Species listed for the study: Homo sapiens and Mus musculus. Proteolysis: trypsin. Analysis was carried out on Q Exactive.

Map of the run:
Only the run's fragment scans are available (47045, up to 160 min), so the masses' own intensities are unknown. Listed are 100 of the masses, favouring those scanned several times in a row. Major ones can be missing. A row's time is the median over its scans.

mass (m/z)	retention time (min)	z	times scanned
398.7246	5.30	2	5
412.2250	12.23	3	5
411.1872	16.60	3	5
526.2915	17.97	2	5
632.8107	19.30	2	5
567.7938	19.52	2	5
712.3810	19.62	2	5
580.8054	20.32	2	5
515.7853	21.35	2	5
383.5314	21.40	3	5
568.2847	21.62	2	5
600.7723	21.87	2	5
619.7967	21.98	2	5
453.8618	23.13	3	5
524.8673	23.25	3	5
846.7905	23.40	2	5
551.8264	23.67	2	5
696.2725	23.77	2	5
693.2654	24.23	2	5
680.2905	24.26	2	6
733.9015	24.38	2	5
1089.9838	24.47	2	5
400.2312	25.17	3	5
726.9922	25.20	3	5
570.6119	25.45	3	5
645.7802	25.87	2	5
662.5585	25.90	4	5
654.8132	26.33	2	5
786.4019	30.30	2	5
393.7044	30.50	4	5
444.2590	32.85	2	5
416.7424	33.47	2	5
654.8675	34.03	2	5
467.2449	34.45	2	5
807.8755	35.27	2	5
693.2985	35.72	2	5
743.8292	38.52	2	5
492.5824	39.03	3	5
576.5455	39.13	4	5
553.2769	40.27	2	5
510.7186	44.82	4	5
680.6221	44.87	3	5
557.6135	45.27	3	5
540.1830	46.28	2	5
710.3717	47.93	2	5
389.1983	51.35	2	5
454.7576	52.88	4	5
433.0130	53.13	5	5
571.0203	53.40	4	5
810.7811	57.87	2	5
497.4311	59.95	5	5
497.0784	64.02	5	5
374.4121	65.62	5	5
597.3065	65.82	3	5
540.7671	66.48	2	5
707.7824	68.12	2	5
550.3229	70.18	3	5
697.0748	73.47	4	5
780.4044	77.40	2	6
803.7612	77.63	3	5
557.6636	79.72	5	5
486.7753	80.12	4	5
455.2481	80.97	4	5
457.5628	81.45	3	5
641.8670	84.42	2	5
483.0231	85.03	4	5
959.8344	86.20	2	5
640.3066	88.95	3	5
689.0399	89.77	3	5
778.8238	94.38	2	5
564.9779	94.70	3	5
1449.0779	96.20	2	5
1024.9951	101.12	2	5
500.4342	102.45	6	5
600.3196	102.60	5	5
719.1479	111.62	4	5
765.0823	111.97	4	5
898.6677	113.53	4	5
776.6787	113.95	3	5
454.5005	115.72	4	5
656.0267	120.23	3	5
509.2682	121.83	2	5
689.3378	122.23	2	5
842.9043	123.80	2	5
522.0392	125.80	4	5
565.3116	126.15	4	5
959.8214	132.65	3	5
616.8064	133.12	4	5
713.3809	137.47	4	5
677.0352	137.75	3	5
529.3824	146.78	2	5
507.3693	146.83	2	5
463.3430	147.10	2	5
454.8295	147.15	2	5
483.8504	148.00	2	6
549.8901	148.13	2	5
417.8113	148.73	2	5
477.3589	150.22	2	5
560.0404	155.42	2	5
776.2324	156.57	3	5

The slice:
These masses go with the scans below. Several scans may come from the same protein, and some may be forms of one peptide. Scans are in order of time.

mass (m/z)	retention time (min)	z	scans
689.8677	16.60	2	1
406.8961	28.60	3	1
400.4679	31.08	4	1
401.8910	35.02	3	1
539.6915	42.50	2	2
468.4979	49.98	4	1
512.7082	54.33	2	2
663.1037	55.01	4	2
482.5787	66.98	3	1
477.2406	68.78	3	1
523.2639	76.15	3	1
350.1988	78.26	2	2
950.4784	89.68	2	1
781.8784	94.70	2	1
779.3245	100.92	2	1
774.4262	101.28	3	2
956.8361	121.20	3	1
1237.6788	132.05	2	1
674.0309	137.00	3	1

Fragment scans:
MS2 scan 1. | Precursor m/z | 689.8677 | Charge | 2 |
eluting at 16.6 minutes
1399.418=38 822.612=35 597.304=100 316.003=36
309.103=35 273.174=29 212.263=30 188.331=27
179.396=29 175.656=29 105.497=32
Proposed peptide: K[Acetyl]PSMAPKHPSTR
Conf.: 45%
Peaks accounted for: y5 = 597.304

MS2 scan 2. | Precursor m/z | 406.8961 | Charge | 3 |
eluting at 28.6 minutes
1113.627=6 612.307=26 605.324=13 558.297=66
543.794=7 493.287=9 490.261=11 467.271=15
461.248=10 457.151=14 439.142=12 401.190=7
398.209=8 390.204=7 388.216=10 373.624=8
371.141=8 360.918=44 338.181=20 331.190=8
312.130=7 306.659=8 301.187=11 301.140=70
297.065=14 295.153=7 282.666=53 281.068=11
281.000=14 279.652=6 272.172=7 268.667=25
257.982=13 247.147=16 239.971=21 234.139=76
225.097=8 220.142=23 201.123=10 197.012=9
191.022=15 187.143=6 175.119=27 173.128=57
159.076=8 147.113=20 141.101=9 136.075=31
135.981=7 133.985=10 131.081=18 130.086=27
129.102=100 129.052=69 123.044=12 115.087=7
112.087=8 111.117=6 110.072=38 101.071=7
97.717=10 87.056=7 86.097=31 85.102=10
Proposed peptide: AARAPPPPAAGSR
Conf.: 98%
Peaks accounted for: immonium R-NH3 = 112.087, a2 = 115.087, y1 = 175.119, b5^2 = 234.139, y6^2 = 279.652, b6^2 = 282.666, b7^2 = 331.190, y4 = 390.204, y5 = 461.248, b5 = 467.271, y6 = 558.297

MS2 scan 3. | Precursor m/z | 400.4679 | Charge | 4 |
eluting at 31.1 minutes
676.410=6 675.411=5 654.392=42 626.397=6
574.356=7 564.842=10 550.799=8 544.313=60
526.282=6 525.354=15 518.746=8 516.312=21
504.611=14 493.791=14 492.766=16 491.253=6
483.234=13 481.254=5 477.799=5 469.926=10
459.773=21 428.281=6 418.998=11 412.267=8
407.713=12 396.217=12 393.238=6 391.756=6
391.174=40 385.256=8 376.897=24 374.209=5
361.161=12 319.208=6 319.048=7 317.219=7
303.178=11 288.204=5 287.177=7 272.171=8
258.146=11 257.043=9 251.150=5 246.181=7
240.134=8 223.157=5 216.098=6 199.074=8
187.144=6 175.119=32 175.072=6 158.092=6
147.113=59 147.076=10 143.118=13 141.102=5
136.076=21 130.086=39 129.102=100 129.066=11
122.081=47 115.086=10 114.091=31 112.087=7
Proposed peptide: SSQHKQDLTEKAVK
Conf.: 99%
Peaks accounted for: y1-H2O = 129.102, y1-NH3 = 130.086, a2 = 147.076, y1 = 147.113, b2 = 175.072, y2 = 246.181, y3 = 317.219, y13^3 = 504.611, y5 = 574.356

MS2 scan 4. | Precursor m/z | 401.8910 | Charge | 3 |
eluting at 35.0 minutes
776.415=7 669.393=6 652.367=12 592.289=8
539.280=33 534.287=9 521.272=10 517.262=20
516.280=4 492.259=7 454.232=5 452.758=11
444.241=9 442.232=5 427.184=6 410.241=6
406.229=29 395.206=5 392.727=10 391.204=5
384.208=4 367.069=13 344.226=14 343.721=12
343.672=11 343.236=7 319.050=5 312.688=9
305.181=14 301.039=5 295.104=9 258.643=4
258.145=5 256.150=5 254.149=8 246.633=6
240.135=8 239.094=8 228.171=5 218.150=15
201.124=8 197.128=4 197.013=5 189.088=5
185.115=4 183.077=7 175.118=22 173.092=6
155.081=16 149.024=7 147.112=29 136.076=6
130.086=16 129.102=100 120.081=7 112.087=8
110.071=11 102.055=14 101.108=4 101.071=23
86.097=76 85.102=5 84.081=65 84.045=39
Proposed peptide: EAVKEIQTSAK
Conf.: 99%
Peaks accounted for: immonium E-H2O = 84.045, immonium K-NH3 = 84.081, immonium L/I = 86.097, immonium Q = 101.071, immonium K = 101.108, a1 = 102.055, y1-H2O = 129.102, y1-NH3 = 130.086, y1 = 147.112, a2 = 173.092, b2-H2O = 183.077, y2-NH3 = 201.124, y2 = 218.150, y5-H2O^2 = 258.643, y3 = 305.181, b7-NH3^2 = 391.204, y4 = 406.229, b4-H2O = 410.241, y8-NH3^2 = 444.241, y8^2 = 452.758, y5-H2O = 516.280, y5-NH3 = 517.262, y5 = 534.287, b5-H2O = 539.280, b6-H2O = 652.367, y7 = 776.415

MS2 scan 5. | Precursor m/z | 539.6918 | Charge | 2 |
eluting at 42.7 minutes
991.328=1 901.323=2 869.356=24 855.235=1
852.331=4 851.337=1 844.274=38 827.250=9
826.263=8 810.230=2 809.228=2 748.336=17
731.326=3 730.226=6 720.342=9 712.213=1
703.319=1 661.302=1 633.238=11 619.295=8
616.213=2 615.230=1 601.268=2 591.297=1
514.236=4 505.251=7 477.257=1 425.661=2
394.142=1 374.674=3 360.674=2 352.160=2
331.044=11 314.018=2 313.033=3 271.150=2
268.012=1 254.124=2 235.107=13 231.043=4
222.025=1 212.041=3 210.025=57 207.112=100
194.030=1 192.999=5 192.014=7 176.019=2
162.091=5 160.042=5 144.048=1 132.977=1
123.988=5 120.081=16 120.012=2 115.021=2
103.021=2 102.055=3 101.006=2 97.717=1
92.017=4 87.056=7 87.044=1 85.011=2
Proposed peptide: none found

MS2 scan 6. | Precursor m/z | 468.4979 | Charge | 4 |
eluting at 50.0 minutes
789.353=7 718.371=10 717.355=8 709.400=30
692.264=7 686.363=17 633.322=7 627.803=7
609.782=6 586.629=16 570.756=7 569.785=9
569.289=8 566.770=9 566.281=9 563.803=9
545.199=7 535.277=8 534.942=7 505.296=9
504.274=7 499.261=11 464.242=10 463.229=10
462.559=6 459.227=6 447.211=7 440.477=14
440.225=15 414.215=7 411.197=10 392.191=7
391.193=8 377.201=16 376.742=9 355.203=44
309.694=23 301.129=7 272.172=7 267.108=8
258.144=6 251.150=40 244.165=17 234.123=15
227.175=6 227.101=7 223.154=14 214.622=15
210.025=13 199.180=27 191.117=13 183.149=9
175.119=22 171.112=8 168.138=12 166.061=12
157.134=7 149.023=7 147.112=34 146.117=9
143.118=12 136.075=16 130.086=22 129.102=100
Proposed peptide: LHETLKQC[Carbamidomethyl]QDLKTEK
Conf.: 99%
Peaks accounted for: y1-H2O = 129.102, y1-NH3 = 130.086, y1 = 147.112, a2 = 223.154, b2 = 251.150, y2-H2O = 258.144, y5^2 = 309.694, y3 = 377.201, y14^4 = 440.225, y14^4 13C = 440.477, b4-H2O = 463.229, y4 = 505.296, y9-NH3^2 = 566.770, b9^2 = 569.785, y14^3 = 586.629

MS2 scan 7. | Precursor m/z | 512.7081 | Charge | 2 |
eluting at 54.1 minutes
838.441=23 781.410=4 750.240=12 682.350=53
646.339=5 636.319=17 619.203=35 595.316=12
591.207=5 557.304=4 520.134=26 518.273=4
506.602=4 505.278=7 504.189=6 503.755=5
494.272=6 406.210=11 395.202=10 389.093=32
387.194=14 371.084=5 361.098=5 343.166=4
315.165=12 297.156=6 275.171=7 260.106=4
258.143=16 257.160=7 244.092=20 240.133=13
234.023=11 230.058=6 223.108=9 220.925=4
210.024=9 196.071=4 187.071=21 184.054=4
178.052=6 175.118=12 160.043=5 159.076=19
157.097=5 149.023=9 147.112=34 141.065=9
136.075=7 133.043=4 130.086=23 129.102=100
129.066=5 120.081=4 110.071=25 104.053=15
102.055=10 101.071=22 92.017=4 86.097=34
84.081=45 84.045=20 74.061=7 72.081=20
Proposed peptide: DEMNEMQK
Conf.: 90%
Peaks accounted for: immonium E-H2O = 84.045, immonium K-NH3 = 84.081, immonium Q = 101.071, immonium E = 102.055, immonium M = 104.053, y1-H2O = 129.102, y1-NH3 = 130.086, y1 = 147.112, y2-H2O = 257.160, y2-NH3 = 258.143, y2 = 275.171, y3 = 406.210, p-NH3^2 = 504.189, a5 = 591.207, b5 = 619.203, b6 = 750.240
Apparently also in the isolation window: GEGVSTVGYR, 2+, precursor 512.76. Ions: y1 = 175.118, b2 = 187.071, b3 = 244.092, y3 = 395.202, y4 = 494.272, y5 = 595.316, y6 = 682.350, y8 = 838.441

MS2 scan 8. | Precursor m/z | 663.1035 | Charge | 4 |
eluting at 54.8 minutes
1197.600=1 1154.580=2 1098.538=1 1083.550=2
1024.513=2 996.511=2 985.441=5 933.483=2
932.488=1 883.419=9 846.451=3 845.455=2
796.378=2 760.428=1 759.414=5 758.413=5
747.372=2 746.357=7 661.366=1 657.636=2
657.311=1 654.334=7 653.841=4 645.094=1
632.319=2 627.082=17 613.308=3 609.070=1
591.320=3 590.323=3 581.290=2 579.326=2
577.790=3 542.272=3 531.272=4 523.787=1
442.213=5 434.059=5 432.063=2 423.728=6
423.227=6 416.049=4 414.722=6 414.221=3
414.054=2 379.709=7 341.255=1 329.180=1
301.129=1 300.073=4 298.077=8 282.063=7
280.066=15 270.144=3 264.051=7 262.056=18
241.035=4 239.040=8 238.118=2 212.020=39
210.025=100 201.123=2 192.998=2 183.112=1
Proposed peptide: not identified

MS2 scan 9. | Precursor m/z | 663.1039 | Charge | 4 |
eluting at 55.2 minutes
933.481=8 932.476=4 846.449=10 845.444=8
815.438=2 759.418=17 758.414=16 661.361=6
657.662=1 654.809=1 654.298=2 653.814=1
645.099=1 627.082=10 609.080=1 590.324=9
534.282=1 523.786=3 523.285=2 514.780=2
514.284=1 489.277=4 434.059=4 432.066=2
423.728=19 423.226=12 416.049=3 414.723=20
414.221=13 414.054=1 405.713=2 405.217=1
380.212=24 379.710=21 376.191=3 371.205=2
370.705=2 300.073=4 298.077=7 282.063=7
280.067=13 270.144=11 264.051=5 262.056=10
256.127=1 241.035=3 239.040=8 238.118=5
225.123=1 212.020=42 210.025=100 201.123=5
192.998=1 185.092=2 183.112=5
Proposed peptide: not identified

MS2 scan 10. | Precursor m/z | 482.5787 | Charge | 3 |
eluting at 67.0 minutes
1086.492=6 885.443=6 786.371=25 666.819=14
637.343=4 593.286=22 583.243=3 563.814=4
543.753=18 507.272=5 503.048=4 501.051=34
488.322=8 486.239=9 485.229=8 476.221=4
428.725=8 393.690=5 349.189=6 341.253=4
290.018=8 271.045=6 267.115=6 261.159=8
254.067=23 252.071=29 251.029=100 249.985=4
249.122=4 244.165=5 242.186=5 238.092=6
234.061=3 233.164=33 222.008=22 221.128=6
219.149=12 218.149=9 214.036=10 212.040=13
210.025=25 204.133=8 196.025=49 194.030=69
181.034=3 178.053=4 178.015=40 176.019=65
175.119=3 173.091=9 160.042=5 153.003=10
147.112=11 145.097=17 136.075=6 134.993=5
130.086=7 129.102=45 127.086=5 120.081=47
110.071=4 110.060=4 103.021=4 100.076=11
Proposed peptide: IFVN[Deamidated]DDRHVMAK
Conf.: 99%
Peaks accounted for: immonium H = 110.071, immonium F = 120.081, y1-H2O = 129.102, y1-NH3 = 130.086, y1 = 147.112, y2 = 218.149, a2 = 233.164, b2 = 261.159, y3 = 349.189, y7^2 = 428.725, y8^2 = 486.239, y9^2 = 543.753, y10^2 = 593.286, y11^2 = 666.819, y9 = 1086.492

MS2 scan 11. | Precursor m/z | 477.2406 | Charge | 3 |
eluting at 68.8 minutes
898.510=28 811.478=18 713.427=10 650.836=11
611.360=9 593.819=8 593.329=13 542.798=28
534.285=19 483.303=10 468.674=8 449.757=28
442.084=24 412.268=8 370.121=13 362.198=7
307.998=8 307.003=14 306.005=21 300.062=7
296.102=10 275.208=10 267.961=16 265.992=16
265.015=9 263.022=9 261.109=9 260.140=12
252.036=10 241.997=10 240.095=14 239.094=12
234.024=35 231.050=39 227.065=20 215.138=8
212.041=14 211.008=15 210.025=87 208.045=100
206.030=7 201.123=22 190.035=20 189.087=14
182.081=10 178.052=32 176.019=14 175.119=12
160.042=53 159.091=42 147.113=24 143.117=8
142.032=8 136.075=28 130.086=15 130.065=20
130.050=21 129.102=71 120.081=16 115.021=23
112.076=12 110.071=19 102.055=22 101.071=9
Proposed peptide: [Acetyl]-SDTWSSIQAHKK
Conf.: 99%
Peaks accounted for: immonium Q = 101.071, a1 = 102.055, immonium H = 110.071, y1-H2O = 129.102, b1 = 130.050, y1-NH3 = 130.086, y1 = 147.113, immonium W = 159.091, b2-H2O = 227.065, y2 = 275.208, y9^3 = 362.198, y3 = 412.268, y8^2 = 449.757, y4 = 483.303, y9-NH3^2 = 534.285, y9^2 = 542.798, y5 = 611.360, y11^2 = 650.836, y7 = 811.478, y8 = 898.510

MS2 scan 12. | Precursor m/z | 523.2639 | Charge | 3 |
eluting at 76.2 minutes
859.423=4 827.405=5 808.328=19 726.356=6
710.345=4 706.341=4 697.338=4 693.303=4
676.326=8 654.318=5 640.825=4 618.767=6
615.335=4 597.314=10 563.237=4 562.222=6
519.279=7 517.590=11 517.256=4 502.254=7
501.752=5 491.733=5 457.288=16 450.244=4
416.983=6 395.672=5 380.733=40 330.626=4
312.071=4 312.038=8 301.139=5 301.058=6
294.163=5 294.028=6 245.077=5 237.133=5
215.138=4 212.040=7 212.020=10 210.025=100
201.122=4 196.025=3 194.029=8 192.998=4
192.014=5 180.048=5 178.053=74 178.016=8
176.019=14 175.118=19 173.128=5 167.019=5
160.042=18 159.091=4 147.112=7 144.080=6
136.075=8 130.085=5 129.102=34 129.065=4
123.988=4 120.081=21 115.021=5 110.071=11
Proposed peptide: MREEFDKIGMRR
Conf.: 90%
Peaks accounted for: immonium F = 120.081, y1 = 175.118, y6^2 = 380.733, y4-NH3 = 502.254, p-H2O^3 = 517.256, p-NH3^3 = 517.590, y4 = 519.279, y5-NH3 = 615.335, y10^2 = 640.825, b5 = 693.303, b11^2 = 697.338, b6 = 808.328

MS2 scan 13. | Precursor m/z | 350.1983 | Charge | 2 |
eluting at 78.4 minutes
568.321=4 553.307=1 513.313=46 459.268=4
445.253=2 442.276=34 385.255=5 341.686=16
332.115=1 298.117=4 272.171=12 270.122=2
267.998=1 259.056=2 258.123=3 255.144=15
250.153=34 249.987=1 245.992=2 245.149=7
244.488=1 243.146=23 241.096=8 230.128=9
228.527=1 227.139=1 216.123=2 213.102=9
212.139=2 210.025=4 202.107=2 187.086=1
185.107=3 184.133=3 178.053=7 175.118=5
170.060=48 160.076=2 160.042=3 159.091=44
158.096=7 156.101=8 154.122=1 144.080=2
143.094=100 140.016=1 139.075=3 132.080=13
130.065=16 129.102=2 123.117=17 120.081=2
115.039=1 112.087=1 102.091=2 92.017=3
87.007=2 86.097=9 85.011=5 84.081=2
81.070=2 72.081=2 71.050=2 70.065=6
Proposed peptide: unidentified

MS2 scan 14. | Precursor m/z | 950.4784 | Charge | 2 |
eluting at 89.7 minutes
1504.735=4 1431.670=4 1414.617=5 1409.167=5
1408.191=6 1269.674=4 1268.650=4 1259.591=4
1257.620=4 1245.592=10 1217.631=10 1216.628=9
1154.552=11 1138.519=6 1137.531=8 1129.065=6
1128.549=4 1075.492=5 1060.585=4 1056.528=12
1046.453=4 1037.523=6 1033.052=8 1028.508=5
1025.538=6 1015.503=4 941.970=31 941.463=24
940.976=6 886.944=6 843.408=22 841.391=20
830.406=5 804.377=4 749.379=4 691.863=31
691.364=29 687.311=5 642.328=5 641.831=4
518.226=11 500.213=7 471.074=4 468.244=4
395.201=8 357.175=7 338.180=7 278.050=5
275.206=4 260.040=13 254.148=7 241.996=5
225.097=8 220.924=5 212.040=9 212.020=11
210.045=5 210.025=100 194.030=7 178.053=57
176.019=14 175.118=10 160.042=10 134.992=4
Proposed peptide: ATVMDVKPVDYREYGR at M+1
Conf.: 90%
Peaks accounted for: y1 = 175.118, b3-H2O = 254.148, y3 = 395.201, b5-H2O = 500.213, b5 = 518.226, y10^2 = 641.831, y10^2 13C = 642.328, y11^2 = 691.364, y11^2 13C = 691.863, y6 = 843.408, p-H2O^2 = 940.976, p-NH3^2 = 941.463, p-NH3^2 13C = 941.970, b10 = 1056.528, y9-NH3 = 1137.531, y9 = 1154.552, b13 = 1504.735

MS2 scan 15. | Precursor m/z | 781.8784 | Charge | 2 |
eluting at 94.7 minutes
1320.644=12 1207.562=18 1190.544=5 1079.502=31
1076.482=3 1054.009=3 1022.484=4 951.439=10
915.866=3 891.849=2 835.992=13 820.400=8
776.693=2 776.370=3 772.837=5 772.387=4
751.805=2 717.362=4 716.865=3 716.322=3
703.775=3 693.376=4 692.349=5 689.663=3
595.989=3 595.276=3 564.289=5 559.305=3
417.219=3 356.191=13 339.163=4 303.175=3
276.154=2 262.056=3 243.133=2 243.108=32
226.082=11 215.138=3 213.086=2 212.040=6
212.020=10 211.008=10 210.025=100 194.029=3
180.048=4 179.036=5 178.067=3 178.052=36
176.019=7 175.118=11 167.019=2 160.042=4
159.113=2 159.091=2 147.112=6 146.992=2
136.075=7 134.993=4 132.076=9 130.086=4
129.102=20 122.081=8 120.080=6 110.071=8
Proposed peptide: NQLQGAMQQFNQR
Conf.: 99%
Peaks accounted for: immonium F = 120.080, y1 = 175.118, b2-NH3 = 226.082, b2 = 243.108, y2 = 303.175, b3-NH3 = 339.163, b3 = 356.191, y3 = 417.219, y4 = 564.289, b6-NH3 = 595.276, y5 = 692.349, y6 = 820.400, y7 = 951.439, y8 = 1022.484, y9 = 1079.502, y10-NH3 = 1190.544, y10 = 1207.562, y11 = 1320.644

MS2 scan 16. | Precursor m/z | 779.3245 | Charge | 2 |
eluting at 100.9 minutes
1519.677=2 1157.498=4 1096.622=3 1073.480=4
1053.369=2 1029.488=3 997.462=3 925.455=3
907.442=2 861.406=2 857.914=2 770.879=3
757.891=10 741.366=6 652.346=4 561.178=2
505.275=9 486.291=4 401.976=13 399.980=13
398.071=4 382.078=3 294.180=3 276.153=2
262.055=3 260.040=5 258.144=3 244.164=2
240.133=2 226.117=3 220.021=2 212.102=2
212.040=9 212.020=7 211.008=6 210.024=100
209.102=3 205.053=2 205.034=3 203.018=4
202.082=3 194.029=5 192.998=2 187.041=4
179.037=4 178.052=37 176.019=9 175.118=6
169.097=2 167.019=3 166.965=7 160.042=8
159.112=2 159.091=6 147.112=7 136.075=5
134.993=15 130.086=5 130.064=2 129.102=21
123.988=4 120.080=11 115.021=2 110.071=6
Proposed peptide: C[Pyro-carbamidomethyl]EKC[Carbamidomethyl]DTEFPNFK
Conf.: 40%
Peaks accounted for: immonium F = 120.080, y1-H2O = 129.102, y1-NH3 = 130.086, y1 = 147.112, y2 = 294.180, y4 = 505.275, b4 = 561.178, y5 = 652.346, y8 = 997.462, b8 = 1053.369, y9 = 1157.498

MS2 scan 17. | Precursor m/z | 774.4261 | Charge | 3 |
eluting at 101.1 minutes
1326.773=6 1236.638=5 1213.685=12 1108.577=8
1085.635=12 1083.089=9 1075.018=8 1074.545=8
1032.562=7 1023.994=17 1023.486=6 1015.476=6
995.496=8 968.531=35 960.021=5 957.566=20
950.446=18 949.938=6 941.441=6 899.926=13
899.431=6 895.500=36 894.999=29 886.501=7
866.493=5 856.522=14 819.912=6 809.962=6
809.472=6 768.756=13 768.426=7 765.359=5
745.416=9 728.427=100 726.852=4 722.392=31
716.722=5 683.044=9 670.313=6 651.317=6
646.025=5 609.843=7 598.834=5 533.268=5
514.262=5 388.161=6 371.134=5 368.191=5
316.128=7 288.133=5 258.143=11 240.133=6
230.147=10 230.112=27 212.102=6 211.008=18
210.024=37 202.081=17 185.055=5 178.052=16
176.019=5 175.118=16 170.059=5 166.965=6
Proposed peptide: GVTQFGNKYIQQTKPLTLER
Conf.: 99%
Peaks accounted for: y1 = 175.118, internal-TQ-H2O = 212.102, internal-TQ = 230.112, a3 = 230.147, b3-H2O = 240.133, b3 = 258.143, b4-H2O = 368.191, b5 = 533.268, y10-NH3^2 = 598.834, y18^3 = 722.392, y6 = 728.427, y12^2 = 745.416, p-H2O^3 = 768.426, p-NH3^3 = 768.756, y13^2 = 809.472, y7 = 856.522, y14^2 = 866.493, y15-NH3^2 = 886.501, y15^2 = 894.999, y15^2 13C = 895.500, y8 = 957.566, y16-NH3^2 = 960.021, y16^2 = 968.531, b9 = 995.496, y17^2 = 1032.562, y18^2 = 1083.089, y9 = 1085.635, b10 = 1108.577, y10 = 1213.685, b11 = 1236.638, y11 = 1326.773

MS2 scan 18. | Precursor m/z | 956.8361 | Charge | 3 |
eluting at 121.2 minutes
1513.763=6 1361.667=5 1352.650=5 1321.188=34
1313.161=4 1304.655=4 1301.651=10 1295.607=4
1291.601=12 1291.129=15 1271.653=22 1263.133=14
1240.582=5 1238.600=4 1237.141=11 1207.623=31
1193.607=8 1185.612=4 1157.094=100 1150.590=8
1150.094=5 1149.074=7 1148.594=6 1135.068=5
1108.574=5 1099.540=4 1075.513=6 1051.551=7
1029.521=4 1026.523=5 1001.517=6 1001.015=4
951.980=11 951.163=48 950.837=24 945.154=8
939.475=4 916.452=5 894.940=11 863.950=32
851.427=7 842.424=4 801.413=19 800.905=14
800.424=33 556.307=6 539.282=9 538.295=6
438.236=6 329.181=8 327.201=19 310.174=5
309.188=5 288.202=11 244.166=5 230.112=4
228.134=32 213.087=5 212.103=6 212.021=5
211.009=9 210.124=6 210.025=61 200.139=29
Proposed peptide: QVVQTPNTVLSTPFRTPSN[Deamidated]GAEGLTPR
Conf.: 85%
Peaks accounted for: a2 = 200.139, b2-H2O = 210.124, internal-PN = 212.103, b2 = 228.134, internal-QT = 230.112, b3-H2O = 309.188, b3-NH3 = 310.174, b3 = 327.201, internal-VQT = 329.181, b4-NH3 = 438.236, b5-H2O = 538.295, b5-NH3 = 539.282, b5 = 556.307, y8 = 800.424, y15^2 = 800.905, y15^2 13C = 801.413, y16-H2O^2 = 842.424, y16^2 = 851.427, y17^2 = 894.940, p-H2O^3 = 950.837, p-NH3^3 = 951.163, y19^2 = 1001.015, y19^2 13C = 1001.517, b19-NH3^2 = 1026.523, y20^2 = 1051.551, y11 = 1099.540, y21^2 = 1108.574, y22-NH3^2 = 1148.594, b11-NH3 = 1150.590, y22^2 = 1157.094, y23^2 = 1207.623, y24-NH3^2 = 1263.133, y24^2 = 1271.653, y25^2 = 1321.188

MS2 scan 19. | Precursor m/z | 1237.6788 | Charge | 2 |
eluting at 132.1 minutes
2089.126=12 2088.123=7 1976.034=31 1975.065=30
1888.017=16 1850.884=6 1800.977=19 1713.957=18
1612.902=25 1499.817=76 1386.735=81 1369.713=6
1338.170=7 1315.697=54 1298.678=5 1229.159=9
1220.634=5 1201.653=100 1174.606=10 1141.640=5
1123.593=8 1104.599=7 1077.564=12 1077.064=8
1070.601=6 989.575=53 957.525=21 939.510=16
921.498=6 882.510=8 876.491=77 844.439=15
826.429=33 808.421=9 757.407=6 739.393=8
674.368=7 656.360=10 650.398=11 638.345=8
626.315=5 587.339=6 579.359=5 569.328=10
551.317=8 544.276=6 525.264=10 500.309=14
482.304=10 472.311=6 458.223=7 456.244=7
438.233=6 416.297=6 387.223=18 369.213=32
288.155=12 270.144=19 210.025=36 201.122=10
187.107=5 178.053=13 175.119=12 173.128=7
Proposed peptide: SLSVLSSSTIIANPDIPEAYKLR
Conf.: 99%
Peaks accounted for: a2 = 173.128, y1 = 175.119, internal-SV = 187.107, b2 = 201.122, b3-H2O = 270.144, b3 = 288.155, b4-H2O = 369.213, b4 = 387.223, y3 = 416.297, a5 = 472.311, b5 = 500.309, b6-H2O = 569.328, y4 = 579.359, b6 = 587.339, y5 = 650.398, b7-H2O = 656.360, b7 = 674.368, b9-H2O = 844.439, y7 = 876.491, b10-H2O = 957.525, y8 = 989.575, b11-H2O = 1070.601, y9 = 1104.599, b12-H2O = 1141.640, y10 = 1201.653, p-NH3^2 = 1229.159, y11-NH3 = 1298.678, y11 = 1315.697, y12-NH3 = 1369.713, y12 = 1386.735, y13 = 1499.817, y14 = 1612.902, y15 = 1713.957, y16 = 1800.977, y17 = 1888.017, y19 = 2088.123, y19 13C = 2089.126

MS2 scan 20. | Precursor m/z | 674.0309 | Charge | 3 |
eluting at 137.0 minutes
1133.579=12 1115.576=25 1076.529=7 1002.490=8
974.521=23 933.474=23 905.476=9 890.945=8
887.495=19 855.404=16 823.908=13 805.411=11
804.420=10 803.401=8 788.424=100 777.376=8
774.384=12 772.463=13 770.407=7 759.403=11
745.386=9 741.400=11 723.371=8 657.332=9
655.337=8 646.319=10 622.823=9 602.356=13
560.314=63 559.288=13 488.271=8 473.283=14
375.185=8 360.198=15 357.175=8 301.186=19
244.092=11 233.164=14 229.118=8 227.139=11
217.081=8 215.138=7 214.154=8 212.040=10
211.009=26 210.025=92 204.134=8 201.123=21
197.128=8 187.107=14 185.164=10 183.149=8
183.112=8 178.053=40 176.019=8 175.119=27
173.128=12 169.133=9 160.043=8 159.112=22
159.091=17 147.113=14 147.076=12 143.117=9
Proposed peptide: SSSILKGMELSVLDSLNAR
Conf.: 99%
Peaks accounted for: a2 = 147.076, y1 = 175.119, b3-H2O = 244.092, b4-H2O = 357.175, y3 = 360.198, b4 = 375.185, y4 = 473.283, b5 = 488.271, y5 = 560.314, y6-H2O = 657.332, y7-H2O = 770.407, y7 = 788.424, b8 = 804.420, y8 = 887.495, a9 = 905.476, b9 = 933.474, y9 = 974.521, b11-H2O = 1115.576, b11 = 1133.579

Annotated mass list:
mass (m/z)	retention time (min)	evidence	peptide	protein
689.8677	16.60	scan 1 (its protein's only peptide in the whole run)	K[Acetyl]PSMAPKHPSTR (only a guess)	Ndufaf4, if the peptide is right (rests on one peptide)
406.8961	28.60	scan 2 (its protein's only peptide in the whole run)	AARAPPPPAAGSR	TMEM238 (rests on one peptide)
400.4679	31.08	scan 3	SSQHKQDLTEKAVK	CKAP4
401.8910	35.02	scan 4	EAVKEIQTSAK	CKAP4
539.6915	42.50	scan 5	no label	-
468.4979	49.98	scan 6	LHETLKQC[Carbamidomethyl]QDLKTEK	NUMA1
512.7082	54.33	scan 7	DEMNEMQK	Gas8
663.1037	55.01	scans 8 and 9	no label	-
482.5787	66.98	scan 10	IFVN[Deamidated]DDRHVMAK	ILF3
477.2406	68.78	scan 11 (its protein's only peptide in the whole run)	[Acetyl]-SDTWSSIQAHKK	METTL3 (rests on one peptide)
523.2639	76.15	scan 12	MREEFDKIGMRR	NUDT21
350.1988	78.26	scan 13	no label	-
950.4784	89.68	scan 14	ATVMDVKPVDYREYGR at M+1	RPA1
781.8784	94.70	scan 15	NQLQGAMQQFNQR	WWP1
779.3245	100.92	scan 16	C[Pyro-carbamidomethyl]EKC[Carbamidomethyl]DTEFPNFK (only a guess)	RPA1, if the peptide is right
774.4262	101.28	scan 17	GVTQFGNKYIQQTKPLTLER	NUDT21
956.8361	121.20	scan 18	QVVQTPNTVLSTPFRTPSN[Deamidated]GAEGLTPR	CDC5L
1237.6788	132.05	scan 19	SLSVLSSSTIIANPDIPEAYKLR	RPA1
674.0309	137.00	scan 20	SSSILKGMELSVLDSLNAR	AP3D1

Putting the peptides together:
- Scans 3 and 4: 2 peptides of Cytoskeleton-associated protein 4 (CKAP4, Q07065). These scans cover residues 178-191 and 291-301 of its 602 residues.
- Scans 12 and 17: 2 peptides of Cleavage and polyadenylation specificity factor subunit 5 (NUDT21, O43809). These scans cover residues 16-35 and 67-78 of its 227 residues.
- Scans 14 and 19: 2 peptides of Replication protein A 70 kDa DNA-binding subunit (RPA1, P27694). These scans cover residues 390-412 and 589-604 of its 616 residues. Scan 16 may belong here too.